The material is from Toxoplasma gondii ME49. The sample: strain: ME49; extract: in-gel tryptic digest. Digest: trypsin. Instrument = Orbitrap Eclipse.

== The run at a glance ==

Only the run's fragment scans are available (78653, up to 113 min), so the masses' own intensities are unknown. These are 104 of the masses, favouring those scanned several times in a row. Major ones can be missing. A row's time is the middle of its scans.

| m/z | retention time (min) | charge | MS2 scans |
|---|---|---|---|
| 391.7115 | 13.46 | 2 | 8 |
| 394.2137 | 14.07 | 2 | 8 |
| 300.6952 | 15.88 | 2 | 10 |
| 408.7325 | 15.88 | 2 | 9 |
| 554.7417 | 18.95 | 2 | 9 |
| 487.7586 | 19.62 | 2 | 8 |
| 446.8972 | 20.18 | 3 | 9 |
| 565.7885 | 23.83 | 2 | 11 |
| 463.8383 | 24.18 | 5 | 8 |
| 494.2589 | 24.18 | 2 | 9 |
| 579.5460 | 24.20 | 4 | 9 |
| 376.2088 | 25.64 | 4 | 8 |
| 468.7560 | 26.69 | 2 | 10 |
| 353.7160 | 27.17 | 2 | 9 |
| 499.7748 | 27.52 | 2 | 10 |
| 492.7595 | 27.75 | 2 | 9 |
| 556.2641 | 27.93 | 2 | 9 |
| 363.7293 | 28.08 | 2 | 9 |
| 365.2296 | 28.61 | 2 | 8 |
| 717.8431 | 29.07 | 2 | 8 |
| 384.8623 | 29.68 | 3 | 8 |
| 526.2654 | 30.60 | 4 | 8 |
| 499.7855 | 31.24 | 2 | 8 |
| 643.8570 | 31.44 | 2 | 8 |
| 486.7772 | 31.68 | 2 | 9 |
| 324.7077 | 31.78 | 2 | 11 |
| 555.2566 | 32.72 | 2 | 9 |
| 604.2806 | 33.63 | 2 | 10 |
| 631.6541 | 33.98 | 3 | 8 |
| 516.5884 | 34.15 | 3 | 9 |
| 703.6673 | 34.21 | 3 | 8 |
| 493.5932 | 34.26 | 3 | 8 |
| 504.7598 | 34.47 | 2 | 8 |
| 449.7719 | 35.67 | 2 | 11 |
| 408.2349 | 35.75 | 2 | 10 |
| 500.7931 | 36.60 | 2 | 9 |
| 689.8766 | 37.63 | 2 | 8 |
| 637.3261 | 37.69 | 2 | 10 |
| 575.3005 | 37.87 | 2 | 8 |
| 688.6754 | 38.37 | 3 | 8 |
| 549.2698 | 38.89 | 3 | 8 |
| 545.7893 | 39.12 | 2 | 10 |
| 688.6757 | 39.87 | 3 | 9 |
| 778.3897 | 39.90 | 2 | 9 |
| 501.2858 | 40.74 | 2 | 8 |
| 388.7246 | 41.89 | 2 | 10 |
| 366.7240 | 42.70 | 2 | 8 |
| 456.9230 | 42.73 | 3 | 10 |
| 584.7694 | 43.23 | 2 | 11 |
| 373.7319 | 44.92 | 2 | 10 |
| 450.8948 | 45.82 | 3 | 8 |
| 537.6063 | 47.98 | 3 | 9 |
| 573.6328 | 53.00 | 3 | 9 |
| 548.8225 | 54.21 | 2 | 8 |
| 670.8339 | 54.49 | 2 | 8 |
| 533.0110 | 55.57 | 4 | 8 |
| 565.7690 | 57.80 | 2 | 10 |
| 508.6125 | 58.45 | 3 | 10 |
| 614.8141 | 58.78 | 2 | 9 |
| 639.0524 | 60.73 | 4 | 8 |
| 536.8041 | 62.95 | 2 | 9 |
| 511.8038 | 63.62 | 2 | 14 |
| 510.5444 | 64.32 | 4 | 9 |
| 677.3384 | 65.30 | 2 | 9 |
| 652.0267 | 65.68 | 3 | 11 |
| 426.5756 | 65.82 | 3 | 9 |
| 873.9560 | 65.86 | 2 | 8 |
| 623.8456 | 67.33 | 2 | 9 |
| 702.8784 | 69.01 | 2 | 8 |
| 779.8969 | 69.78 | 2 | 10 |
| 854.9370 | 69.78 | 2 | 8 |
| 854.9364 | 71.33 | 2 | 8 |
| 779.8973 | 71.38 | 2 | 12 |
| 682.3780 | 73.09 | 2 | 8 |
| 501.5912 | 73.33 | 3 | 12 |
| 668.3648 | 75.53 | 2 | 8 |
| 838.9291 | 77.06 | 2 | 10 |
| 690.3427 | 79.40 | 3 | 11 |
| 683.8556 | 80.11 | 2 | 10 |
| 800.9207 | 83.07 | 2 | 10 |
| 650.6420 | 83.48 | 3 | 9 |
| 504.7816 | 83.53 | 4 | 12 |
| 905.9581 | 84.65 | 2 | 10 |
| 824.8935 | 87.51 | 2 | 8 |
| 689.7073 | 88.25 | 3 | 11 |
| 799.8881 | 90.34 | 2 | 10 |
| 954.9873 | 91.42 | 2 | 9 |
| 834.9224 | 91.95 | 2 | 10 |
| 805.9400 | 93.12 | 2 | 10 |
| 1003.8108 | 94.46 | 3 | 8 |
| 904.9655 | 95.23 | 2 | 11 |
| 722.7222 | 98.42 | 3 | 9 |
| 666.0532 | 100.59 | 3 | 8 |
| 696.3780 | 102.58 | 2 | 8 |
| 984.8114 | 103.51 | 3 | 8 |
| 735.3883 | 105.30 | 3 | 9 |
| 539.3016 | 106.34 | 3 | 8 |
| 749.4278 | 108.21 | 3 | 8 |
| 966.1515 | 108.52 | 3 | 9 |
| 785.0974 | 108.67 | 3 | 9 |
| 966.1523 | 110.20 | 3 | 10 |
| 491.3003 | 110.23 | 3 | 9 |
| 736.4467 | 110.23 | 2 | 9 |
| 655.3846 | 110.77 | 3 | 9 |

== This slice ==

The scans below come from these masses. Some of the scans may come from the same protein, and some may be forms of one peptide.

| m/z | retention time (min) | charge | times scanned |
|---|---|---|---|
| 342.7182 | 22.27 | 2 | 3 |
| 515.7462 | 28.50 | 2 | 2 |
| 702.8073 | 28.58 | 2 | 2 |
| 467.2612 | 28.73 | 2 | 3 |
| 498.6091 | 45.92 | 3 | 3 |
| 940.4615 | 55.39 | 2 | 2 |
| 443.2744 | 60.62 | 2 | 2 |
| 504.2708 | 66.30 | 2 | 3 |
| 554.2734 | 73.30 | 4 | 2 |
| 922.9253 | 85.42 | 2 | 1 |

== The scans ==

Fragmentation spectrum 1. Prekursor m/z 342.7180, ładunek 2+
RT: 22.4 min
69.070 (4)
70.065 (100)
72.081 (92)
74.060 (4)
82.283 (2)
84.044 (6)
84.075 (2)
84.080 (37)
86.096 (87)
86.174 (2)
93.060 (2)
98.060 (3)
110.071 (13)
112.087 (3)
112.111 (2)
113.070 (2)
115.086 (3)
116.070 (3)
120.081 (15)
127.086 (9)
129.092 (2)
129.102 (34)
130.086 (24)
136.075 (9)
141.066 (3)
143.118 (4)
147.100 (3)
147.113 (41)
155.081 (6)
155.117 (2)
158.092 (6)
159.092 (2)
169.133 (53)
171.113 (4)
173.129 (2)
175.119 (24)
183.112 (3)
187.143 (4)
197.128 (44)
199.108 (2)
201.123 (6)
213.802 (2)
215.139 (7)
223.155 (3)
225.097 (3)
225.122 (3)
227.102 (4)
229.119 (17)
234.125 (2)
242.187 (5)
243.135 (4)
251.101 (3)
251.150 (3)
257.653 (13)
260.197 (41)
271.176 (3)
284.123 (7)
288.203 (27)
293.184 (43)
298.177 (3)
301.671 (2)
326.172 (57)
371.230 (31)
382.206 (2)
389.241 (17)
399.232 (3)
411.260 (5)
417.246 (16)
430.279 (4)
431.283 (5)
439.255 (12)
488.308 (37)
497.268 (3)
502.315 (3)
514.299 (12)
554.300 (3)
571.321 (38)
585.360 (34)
Assigned peaks: no ion series assigned
Top candidate: unknown

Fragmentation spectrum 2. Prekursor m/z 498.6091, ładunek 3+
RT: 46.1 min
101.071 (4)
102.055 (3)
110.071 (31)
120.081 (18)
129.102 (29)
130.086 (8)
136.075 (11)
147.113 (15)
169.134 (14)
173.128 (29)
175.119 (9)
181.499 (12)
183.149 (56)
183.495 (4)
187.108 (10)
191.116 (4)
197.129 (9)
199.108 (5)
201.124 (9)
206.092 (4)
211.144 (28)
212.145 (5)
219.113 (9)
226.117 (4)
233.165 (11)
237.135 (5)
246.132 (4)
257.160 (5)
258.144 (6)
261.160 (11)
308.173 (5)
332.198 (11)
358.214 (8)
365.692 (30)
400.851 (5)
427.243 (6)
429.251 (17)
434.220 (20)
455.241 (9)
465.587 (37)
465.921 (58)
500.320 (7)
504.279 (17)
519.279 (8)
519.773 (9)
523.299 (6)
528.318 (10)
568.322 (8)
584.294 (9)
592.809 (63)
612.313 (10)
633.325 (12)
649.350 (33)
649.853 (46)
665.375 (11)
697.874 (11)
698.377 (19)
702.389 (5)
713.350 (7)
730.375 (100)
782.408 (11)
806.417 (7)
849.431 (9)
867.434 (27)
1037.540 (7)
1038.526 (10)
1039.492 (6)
Assigned peaks:
* 147.113 = y1+ +K
* 504.279 = y4+ +TQQ
* 633.325 = y5+ +E
* 730.375 = y6+ +P
* 365.692 = y6++
* 867.434 = y7+ +H
* 434.220 = y7++
* 1037.540 = y9+ +AV
* 519.279 = y9++
* 592.809 = y10++ +F
* 649.350 = y11++ +L
* 697.874 = y12++ +P
* 465.587 = y12+++
* 197.129 = b2+ +VP
* 528.318 = b5+ +LFA
* 129.102 = y1-H2O+
* 130.086 = y1-NH3+
* 257.160 = y2-H2O+
* 258.144 = y2-NH3+
* 713.350 = y6-NH3+
* 849.431 = y7-H2O+
* 584.294 = y10-NH3++
* 169.134 = a2+
* 183.149 = internal-PL-CO
* 191.116 = internal-FA-CO
* 211.144 = internal-PL
* 219.113 = internal-FA
* 233.165 = internal-LF-CO
* 237.135 = internal-VH
* 261.160 = internal-LF
* 308.173 = internal-AVH
* 332.198 = internal-LFA
* 358.214 = internal-PLF
* 429.251 = internal-PLFA
* 455.241 = internal-FAVH
* 665.375 = internal-PLFAVH
* 101.071 = imm(Q)
* 102.055 = imm(E)
* 110.071 = imm(H)
* 120.081 = imm(F)
* 212.145 = internal-PL isotope
* 465.921 = y12+++ isotope
* 649.853 = y11++ isotope
Top candidate: VPLFAVHPETQQK
Confidence: 99%
Protein: OST3/OST6 family protein (TGME49_295090, A0A125YXC4)

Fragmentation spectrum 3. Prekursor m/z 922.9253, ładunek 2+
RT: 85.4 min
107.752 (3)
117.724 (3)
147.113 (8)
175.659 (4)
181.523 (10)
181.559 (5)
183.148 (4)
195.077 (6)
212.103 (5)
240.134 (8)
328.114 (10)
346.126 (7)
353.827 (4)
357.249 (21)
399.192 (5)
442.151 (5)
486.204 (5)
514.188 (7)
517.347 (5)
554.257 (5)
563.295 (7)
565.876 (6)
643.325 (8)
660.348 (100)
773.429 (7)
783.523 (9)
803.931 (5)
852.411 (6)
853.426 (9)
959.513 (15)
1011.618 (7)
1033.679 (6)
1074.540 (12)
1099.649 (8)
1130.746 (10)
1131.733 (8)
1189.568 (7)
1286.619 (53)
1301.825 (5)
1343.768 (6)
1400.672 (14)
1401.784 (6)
Assigned peaks:
* 563.295 = y4+
* 660.348 = y5+ +P
* 773.429 = y6+ +I
* 959.513 = y7+ +W
* 1074.540 = y8+ +D
* 1189.568 = y9+ +D
* 1286.619 = y10+ +P
* 1400.672 = y11+ +N
* 346.126 = b3+ +ETD
* 643.325 = y5-NH3+
* 328.114 = b3-H2O+
* 212.103 = internal-NP
Top candidate: ETDVNPDDWIPPQYR
Confidence: 99%
Protein: Transmembrane protein (TGME49_286530, S8GGP9)

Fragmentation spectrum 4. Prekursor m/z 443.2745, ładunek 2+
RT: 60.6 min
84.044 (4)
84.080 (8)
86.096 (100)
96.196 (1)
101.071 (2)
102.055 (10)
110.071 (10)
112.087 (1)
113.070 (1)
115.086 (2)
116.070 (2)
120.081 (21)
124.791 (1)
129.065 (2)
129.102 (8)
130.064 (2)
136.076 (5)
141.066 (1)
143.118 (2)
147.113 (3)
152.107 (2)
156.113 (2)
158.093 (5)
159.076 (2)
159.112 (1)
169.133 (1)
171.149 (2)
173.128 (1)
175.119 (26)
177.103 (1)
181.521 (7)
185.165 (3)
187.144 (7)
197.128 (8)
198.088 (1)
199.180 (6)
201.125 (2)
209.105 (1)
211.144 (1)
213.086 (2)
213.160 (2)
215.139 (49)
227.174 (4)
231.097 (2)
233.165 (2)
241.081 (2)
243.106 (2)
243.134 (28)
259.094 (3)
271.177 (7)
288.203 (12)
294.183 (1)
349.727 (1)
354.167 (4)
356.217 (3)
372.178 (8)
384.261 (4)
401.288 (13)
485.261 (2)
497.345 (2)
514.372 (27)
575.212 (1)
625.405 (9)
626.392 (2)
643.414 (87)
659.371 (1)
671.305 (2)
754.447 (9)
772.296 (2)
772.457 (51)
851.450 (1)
Assigned peaks:
* 175.119 = y1+ +R
* 288.203 = y2+ +L
* 401.288 = y3+ +L
* 514.372 = y4+ +L
* 643.414 = y5+ +E
* 772.457 = y6+ +E
* 243.134 = b2+ +LE
* 372.178 = b3+ +E
* 485.261 = b4+ +L
* 158.093 = y1-NH3+
* 271.177 = y2-NH3+
* 384.261 = y3-NH3+
* 497.345 = y4-NH3+
* 625.405 = y5-H2O+
* 626.392 = y5-NH3+
* 754.447 = y6-H2O+
* 354.167 = b3-H2O+
* 215.139 = a2+
* 199.180 = internal-LL-CO
* 227.174 = internal-LL
* 231.097 = internal-EE-CO
* 241.081 = internal-EE-H2O
* 259.094 = internal-EE
* 356.217 = internal-ELL
* 84.044 = imm(E-H2O)
* 86.096 = imm(L/I)
* 102.055 = imm(E)
* 112.087 = imm(R-NH3)
Top candidate: LEELLLR
Confidence: 98%
Protein: OST3/OST6 family protein (TGME49_295090, A0A125YXC4)

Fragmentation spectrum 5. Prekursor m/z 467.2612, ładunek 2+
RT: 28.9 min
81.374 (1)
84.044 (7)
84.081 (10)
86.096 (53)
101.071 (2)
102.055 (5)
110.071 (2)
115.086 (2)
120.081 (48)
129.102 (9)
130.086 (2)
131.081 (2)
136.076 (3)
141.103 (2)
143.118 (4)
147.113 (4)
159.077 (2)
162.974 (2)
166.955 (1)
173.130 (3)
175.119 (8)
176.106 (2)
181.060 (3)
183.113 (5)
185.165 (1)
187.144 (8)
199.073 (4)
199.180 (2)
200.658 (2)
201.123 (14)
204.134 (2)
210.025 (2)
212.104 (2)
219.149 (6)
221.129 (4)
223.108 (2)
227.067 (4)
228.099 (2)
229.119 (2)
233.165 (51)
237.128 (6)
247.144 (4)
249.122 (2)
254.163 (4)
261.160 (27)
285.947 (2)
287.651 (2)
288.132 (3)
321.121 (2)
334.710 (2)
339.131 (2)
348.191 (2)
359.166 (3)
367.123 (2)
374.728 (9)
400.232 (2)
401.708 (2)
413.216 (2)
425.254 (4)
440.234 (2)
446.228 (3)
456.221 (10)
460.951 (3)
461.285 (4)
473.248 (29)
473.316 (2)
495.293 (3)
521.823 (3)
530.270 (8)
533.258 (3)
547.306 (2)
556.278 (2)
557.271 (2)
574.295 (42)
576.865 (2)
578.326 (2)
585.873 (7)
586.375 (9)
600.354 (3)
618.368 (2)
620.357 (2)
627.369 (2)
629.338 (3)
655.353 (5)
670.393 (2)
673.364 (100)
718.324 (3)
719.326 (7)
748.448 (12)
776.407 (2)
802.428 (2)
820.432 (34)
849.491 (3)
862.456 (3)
Assigned peaks:
* 175.119 = y1+ +R
* 473.248 = y4+ +PNS
* 237.128 = y4++
* 574.295 = y5+ +T
* 287.651 = y5++
* 673.364 = y6+ +V
* 820.432 = y7+ +F
* 261.160 = b2+ +IF
* 359.166 = y3-NH3+
* 456.221 = y4-NH3+
* 557.271 = y5-NH3+
* 802.428 = y7-H2O+
* 233.165 = a2+
* 173.130 = internal-VT-CO
* 183.113 = internal-VT-H2O
* 201.123 = internal-VT
* 212.104 = internal-PN
* 219.149 = internal-FV-CO
* 247.144 = internal-FV
* 348.191 = internal-FVT
* 86.096 = imm(L/I)
* 120.081 = imm(F)
Top candidate: IFVTPNSR
Confidence: 99%
Protein: OST3/OST6 family protein (TGME49_295090, A0A125YXC4)

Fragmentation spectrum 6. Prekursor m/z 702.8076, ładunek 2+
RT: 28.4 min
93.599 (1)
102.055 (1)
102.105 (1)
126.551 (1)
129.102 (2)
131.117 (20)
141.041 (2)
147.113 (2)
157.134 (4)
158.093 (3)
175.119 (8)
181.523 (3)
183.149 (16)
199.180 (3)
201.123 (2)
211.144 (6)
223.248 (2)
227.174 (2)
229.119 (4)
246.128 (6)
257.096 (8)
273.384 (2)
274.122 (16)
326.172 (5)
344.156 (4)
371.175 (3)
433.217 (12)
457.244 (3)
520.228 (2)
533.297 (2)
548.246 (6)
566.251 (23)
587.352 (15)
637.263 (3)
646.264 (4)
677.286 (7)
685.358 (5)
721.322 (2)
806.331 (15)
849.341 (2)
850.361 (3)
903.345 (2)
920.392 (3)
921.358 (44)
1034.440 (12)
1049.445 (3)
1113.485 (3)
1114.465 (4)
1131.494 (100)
Assigned peaks:
* 175.119 = y1+ +R
* 433.217 = y4+ +SGN
* 548.246 = y5+ +D
* 677.286 = y6+ +E
* 806.331 = y7+ +E
* 921.358 = y8+ +D
* 1034.440 = y9+ +I
* 1131.494 = y10+ +P
* 566.251 = y10++
* 646.264 = y11++ +C(cam)
* 274.122 = b2+ +LC(cam)
* 371.175 = b3+ +P
* 158.093 = y1-NH3+
* 903.345 = y8-H2O+
* 1113.485 = y10-H2O+
* 1114.465 = y10-NH3+
* 637.263 = y11-H2O++
* 246.128 = a2+
* 183.149 = internal-PI-CO
* 201.123 = internal-ID-CO
* 211.144 = internal-PI
* 229.119 = internal-ID
* 326.172 = internal-PID
* 102.055 = imm(E)
Top candidate: LC(cam)PIDEEDSGNR
Confidence: 99%
Protein: OST3/OST6 family protein (TGME49_295090, A0A125YXC4)

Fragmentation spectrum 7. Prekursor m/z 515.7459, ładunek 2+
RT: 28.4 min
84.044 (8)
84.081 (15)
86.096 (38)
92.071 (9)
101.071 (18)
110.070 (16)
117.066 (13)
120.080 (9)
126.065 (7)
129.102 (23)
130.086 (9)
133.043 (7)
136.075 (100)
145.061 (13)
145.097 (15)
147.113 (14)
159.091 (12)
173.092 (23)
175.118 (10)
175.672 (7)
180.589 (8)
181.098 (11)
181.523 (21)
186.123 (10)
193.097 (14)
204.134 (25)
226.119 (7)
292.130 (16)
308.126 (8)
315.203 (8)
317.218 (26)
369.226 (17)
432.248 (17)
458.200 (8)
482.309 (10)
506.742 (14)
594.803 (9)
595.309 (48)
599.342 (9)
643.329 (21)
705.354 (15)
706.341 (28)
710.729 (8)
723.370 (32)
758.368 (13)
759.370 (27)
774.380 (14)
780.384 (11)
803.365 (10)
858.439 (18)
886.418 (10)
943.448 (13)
Assigned peaks:
* 147.113 = y1+ +K
* 204.134 = y2+ +G
* 317.218 = y3+ +I
* 432.248 = y4+ +D
* 595.309 = y5+ +Y
* 723.370 = y6+ +Q
* 943.448 = y8+ +GY
* 145.061 = b2+ +SG
* 308.126 = b3+ +Y
* 129.102 = y1-H2O+
* 130.086 = y1-NH3+
* 186.123 = y2-H2O+
* 705.354 = y6-H2O+
* 706.341 = y6-NH3+
* 117.066 = a2+
* 506.742 = parent-H2O++
* 292.130 = internal-YQ
* 84.044 = imm(Q-NH3)
* 84.081 = imm(K-NH3)
* 86.096 = imm(L/I)
* 101.071 = imm(Q)
* 136.075 = imm(Y)
Top candidate: SGYQYDIGK
Confidence: 99%
Protein: Transmembrane protein (TGME49_286530, S8GGP9)

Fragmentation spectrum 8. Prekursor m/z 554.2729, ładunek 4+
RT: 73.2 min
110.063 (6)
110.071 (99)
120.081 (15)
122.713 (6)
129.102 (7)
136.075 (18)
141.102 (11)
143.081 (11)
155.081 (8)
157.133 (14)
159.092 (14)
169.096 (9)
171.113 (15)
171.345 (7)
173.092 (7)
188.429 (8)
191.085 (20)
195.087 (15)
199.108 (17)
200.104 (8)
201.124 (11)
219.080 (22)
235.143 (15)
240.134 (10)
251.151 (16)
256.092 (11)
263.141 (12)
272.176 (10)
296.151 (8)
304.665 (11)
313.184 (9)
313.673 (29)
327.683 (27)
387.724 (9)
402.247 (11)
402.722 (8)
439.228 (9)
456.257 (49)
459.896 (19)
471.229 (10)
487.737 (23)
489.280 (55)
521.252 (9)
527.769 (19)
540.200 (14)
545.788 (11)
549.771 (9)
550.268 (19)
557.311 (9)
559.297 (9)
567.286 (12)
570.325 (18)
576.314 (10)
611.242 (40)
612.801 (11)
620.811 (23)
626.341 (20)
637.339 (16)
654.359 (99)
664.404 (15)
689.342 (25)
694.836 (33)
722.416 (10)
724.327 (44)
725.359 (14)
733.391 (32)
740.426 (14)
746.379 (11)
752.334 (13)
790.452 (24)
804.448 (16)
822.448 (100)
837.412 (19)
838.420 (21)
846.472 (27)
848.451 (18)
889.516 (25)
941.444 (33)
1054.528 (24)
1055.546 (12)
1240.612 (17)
Assigned peaks:
* 402.247 = y3+ +LNR
* 489.280 = y4+ +S
* 626.341 = y5+ +H
* 313.673 = y5++
* 941.444 = y8+ +DAE
* 471.229 = y8++
* 1054.528 = y9+ +I
* 527.769 = y9++
* 1240.612 = y10+ +W
* 620.811 = y10++
* 689.342 = y11++ +H
* 459.896 = y11+++
* 195.087 = b2+ +HG
* 540.200 = b5+ +TDE
* 611.242 = b6+ +A
* 724.327 = b7+ +I
* 837.412 = b8+ +L
* 487.737 = b9++ +H
* 694.836 = b12++ +WID
* 304.665 = y5-H2O++
* 549.771 = parent-H2O++++
* 110.071 = imm(H)
* 159.092 = imm(W)
Top candidate: HGTDEAILHWIDAEHSLNR
Confidence: 99%
Protein: OST3/OST6 family protein (TGME49_295090, A0A125YXC4)
Apparently also in the isolation window: ASVAQLVAVPAPTPSPR/3 at m/z 554.32, with y4+ 456.257, b6+ 570.325, y6+ 654.359, y8+ 822.448

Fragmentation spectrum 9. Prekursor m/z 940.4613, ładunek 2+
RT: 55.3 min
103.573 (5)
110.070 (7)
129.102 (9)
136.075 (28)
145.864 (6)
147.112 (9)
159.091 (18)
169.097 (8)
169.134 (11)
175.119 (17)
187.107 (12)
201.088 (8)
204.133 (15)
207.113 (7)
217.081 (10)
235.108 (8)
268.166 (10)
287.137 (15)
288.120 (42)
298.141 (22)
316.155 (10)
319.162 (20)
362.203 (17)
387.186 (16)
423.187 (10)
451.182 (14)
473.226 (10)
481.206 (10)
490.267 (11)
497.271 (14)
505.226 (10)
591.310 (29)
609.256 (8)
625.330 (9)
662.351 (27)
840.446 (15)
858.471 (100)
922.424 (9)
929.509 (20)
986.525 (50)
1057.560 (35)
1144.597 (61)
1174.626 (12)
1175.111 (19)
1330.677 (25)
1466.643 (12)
Assigned peaks:
* 147.112 = y1+ +K
* 362.203 = y3+ +SQ
* 490.267 = y4+ +Q
* 591.310 = y5+ +T
* 662.351 = y6+ +A
* 858.471 = y8+ +PV
* 929.509 = y9+ +A
* 986.525 = y10+ +G
* 1057.560 = y11+ +A
* 1144.597 = y12+ +S
* 1330.677 = y13+ +W
* 187.107 = b2+ +VS
* 316.155 = b3+ +E
* 387.186 = b4+ +A
* 129.102 = y1-H2O+
* 840.446 = y8-H2O+
* 169.097 = b2-H2O+
* 298.141 = b3-H2O+
* 201.088 = internal-EA
* 207.113 = internal-AY-CO
* 217.081 = internal-SE
* 235.108 = internal-AY
* 268.166 = internal-APV
* 287.137 = internal-SAGA
* 288.120 = internal-SEA
* 451.182 = internal-SEAY
* 497.271 = internal-PVATQ
* 136.075 = imm(Y)
* 159.091 = imm(W)
Top candidate: VSEAYWSAGAPVATQSQK
Confidence: 99%
Protein: OST3/OST6 family protein (TGME49_295090, A0A125YXC4)

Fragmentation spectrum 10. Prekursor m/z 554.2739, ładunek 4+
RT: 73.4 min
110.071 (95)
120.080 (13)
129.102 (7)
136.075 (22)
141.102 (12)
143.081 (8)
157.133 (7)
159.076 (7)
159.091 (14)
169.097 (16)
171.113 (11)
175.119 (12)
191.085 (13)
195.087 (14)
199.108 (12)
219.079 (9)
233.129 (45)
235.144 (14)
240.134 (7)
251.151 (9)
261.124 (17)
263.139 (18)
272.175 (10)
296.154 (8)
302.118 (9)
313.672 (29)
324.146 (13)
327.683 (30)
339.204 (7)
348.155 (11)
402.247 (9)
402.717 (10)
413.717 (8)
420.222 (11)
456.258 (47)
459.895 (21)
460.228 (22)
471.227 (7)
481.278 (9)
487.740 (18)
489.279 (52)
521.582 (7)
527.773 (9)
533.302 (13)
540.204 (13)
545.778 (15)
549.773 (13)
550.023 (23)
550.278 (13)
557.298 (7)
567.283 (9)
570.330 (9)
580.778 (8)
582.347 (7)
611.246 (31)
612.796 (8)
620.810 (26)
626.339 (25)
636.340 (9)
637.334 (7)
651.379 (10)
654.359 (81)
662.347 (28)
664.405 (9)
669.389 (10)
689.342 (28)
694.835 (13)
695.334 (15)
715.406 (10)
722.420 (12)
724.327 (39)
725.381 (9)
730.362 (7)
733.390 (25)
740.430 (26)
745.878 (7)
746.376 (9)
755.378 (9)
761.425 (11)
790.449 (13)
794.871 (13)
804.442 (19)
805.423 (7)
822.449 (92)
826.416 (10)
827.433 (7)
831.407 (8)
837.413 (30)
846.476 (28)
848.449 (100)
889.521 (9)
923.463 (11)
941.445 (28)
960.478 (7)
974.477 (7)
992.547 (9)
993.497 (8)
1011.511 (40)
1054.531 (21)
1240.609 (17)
The same precursor as scan 8 and at about the same time. Recurring here: scan 8's y8+, y8++, y9+, y9++, y10+, y10++, y11++ and y11+++.
Assigned peaks:
* 175.119 = y1+ +R
* 402.247 = y3+ +LN
* 489.279 = y4+ +S
* 626.339 = y5+ +H
* 313.672 = y5++
* 755.378 = y6+ +E
* 826.416 = y7+ +A
* 413.717 = y7++
* 941.445 = y8+ +D
* 471.227 = y8++
* 1054.531 = y9+ +I
* 527.773 = y9++
* 1240.609 = y10+ +W
* 620.810 = y10++
* 689.342 = y11++ +H
* 459.895 = y11+++
* 745.878 = y12++ +L
* 195.087 = b2+ +HG
* 540.204 = b5+ +TDE
* 611.246 = b6+ +A
* 724.327 = b7+ +I
* 837.413 = b8+ +L
* 974.477 = b9+ +H
* 487.740 = b9++
* 580.778 = b10++ +W
* 694.835 = b12++ +ID
* 730.362 = b13++ +A
* 794.871 = b14++ +E
* 549.773 = parent-H2O++++
* 550.023 = parent-NH3++++
* 110.071 = imm(H)
* 159.091 = imm(W)
* 460.228 = y11+++ isotope
* 550.278 = parent-NH3++++ isotope
* 695.334 = b12++ isotope
* 746.376 = y12++ isotope
Top candidate: HGTDEAILHWIDAEHSLNR
Confidence: 99%
Protein: OST3/OST6 family protein (TGME49_295090, A0A125YXC4)
Apparently also in the isolation window: ASVAQLVAVPAPTPSPR/3 at m/z 554.32, with b2+ 159.076, y4+ 456.258, b6+ 570.330, y6+ 654.359, b8+ 740.430, y8+ 822.449

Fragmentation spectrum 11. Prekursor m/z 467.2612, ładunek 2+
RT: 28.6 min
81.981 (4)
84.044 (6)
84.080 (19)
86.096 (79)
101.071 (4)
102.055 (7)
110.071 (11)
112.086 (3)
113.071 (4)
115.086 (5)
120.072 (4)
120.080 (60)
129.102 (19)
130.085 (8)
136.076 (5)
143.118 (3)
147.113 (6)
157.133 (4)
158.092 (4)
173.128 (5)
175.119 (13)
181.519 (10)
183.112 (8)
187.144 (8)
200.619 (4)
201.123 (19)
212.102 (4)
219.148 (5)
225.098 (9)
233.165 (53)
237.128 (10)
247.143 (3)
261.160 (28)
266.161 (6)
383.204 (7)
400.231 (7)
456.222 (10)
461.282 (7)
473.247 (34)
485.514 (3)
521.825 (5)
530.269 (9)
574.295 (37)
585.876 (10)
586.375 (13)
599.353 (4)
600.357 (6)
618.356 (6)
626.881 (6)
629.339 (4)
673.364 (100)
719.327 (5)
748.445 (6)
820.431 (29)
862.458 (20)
Same precursor as scan 5 and at about the same time. Recurring here: scan 5's b2+, y1+, y4+, y4++, y5+, y6+ and y7+.
Assigned peaks:
* 175.119 = y1+ +R
* 473.247 = y4+ +PNS
* 237.128 = y4++
* 574.295 = y5+ +T
* 673.364 = y6+ +V
* 820.431 = y7+ +F
* 261.160 = b2+ +IF
* 158.092 = y1-NH3+
* 456.222 = y4-NH3+
* 233.165 = a2+
* 173.128 = internal-VT-CO
* 183.112 = internal-VT-H2O
* 201.123 = internal-VT
* 212.102 = internal-PN
* 219.148 = internal-FV-CO
* 247.143 = internal-FV
* 86.096 = imm(L/I)
* 112.086 = imm(R-NH3)
* 120.080 = imm(F)
Top candidate: IFVTPNSR
Confidence: 99%
Protein: OST3/OST6 family protein (TGME49_295090, A0A125YXC4)

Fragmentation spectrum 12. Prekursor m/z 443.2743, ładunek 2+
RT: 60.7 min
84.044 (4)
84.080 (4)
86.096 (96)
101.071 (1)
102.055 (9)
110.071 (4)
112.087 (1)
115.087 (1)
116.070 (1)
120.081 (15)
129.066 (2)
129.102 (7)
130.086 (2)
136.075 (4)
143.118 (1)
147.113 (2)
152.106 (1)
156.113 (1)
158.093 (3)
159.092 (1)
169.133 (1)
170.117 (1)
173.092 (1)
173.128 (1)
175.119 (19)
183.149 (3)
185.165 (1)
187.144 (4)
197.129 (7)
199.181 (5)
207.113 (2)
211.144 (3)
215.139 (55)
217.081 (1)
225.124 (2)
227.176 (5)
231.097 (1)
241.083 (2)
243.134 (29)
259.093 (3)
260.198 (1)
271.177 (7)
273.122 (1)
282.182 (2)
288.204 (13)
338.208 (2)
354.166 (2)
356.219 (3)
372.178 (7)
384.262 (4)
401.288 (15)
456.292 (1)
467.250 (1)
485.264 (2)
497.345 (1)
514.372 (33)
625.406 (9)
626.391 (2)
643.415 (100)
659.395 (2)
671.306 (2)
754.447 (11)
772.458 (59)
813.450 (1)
Same precursor as scan 4 and at about the same time. Recurring here: scan 4's b3+, b4+, y1+, y2+, y3+, y4+, y5+ and y6+.
Assigned peaks:
* 175.119 = y1+ +R
* 288.204 = y2+ +L
* 401.288 = y3+ +L
* 514.372 = y4+ +L
* 643.415 = y5+ +E
* 772.458 = y6+ +E
* 243.134 = b2+ +LE
* 372.178 = b3+ +E
* 485.264 = b4+ +L
* 158.093 = y1-NH3+
* 271.177 = y2-NH3+
* 384.262 = y3-NH3+
* 497.345 = y4-NH3+
* 625.406 = y5-H2O+
* 626.391 = y5-NH3+
* 754.447 = y6-H2O+
* 225.124 = b2-H2O+
* 354.166 = b3-H2O+
* 467.250 = b4-H2O+
* 215.139 = a2+
* 199.181 = internal-LL-CO
* 227.176 = internal-LL
* 231.097 = internal-EE-CO
* 241.083 = internal-EE-H2O
* 259.093 = internal-EE
* 338.208 = internal-ELL-H2O
* 356.219 = internal-ELL
* 84.044 = imm(E-H2O)
* 86.096 = imm(L/I)
* 102.055 = imm(E)
* 112.087 = imm(R-NH3)
Top candidate: LEELLLR
Confidence: 98%
Protein: OST3/OST6 family protein (TGME49_295090, A0A125YXC4)

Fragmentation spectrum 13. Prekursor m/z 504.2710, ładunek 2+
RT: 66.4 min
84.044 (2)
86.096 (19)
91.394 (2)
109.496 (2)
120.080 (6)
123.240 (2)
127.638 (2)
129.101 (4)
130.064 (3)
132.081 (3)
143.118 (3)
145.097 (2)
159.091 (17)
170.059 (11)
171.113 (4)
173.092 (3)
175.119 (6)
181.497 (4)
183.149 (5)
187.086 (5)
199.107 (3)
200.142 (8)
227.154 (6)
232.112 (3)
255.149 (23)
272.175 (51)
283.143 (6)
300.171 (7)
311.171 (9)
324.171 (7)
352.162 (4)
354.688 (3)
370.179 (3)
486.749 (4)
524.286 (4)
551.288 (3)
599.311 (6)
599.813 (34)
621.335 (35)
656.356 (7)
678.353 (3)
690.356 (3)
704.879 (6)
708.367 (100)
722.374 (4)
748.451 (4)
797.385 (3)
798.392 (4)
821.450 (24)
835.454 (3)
Assigned peaks:
* 175.119 = y1+ +R
* 524.286 = y4+ +FTT
* 621.335 = y5+ +P
* 311.171 = y5++
* 708.367 = y6+ +S
* 354.688 = y6++
* 821.450 = y7+ +I
* 300.171 = b2+ +WI
* 690.356 = y6-H2O+
* 272.175 = a2+
* 86.096 = imm(L/I)
* 120.080 = imm(F)
* 159.091 = imm(W)
Top candidate: WISPFTTR
Confidence: 99%
Protein: Transmembrane protein (TGME49_286530, S8GGP9)

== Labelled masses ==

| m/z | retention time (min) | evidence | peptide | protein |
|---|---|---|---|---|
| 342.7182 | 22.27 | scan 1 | not assigned | - |
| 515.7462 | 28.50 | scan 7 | SGYQYDIGK | Transmembrane protein (S8GGP9) |
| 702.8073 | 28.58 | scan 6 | LC(cam)PIDEEDSGNR | OST3/OST6 family protein (A0A125YXC4) |
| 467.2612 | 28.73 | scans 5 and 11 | IFVTPNSR | OST3/OST6 family protein (A0A125YXC4) |
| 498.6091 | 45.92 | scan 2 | VPLFAVHPETQQK | OST3/OST6 family protein (A0A125YXC4) |
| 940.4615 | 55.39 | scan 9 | VSEAYWSAGAPVATQSQK | OST3/OST6 family protein (A0A125YXC4) |
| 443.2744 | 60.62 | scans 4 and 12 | LEELLLR | OST3/OST6 family protein (A0A125YXC4) |
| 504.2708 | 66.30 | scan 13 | WISPFTTR | Transmembrane protein (S8GGP9) |
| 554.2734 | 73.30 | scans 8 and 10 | HGTDEAILHWIDAEHSLNR | OST3/OST6 family protein (A0A125YXC4) |
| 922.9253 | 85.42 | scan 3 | ETDVNPDDWIPPQYR | Transmembrane protein (S8GGP9) |

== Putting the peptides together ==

- Scans 2, 4, 5, 6, 8, 9, 10, 11 and 12: 6 peptides of OST3/OST6 family protein (TGME49_295090, A0A125YXC4). These scans cover residues 210-216, 301-318, 495-515, 579-590 and 650-668 of its 735 residues.
- Scans 3, 7 and 13: 3 peptides of Transmembrane protein (TGME49_286530, S8GGP9). These scans cover residues 72-79, 84-92 and 201-215 of its 218 residues.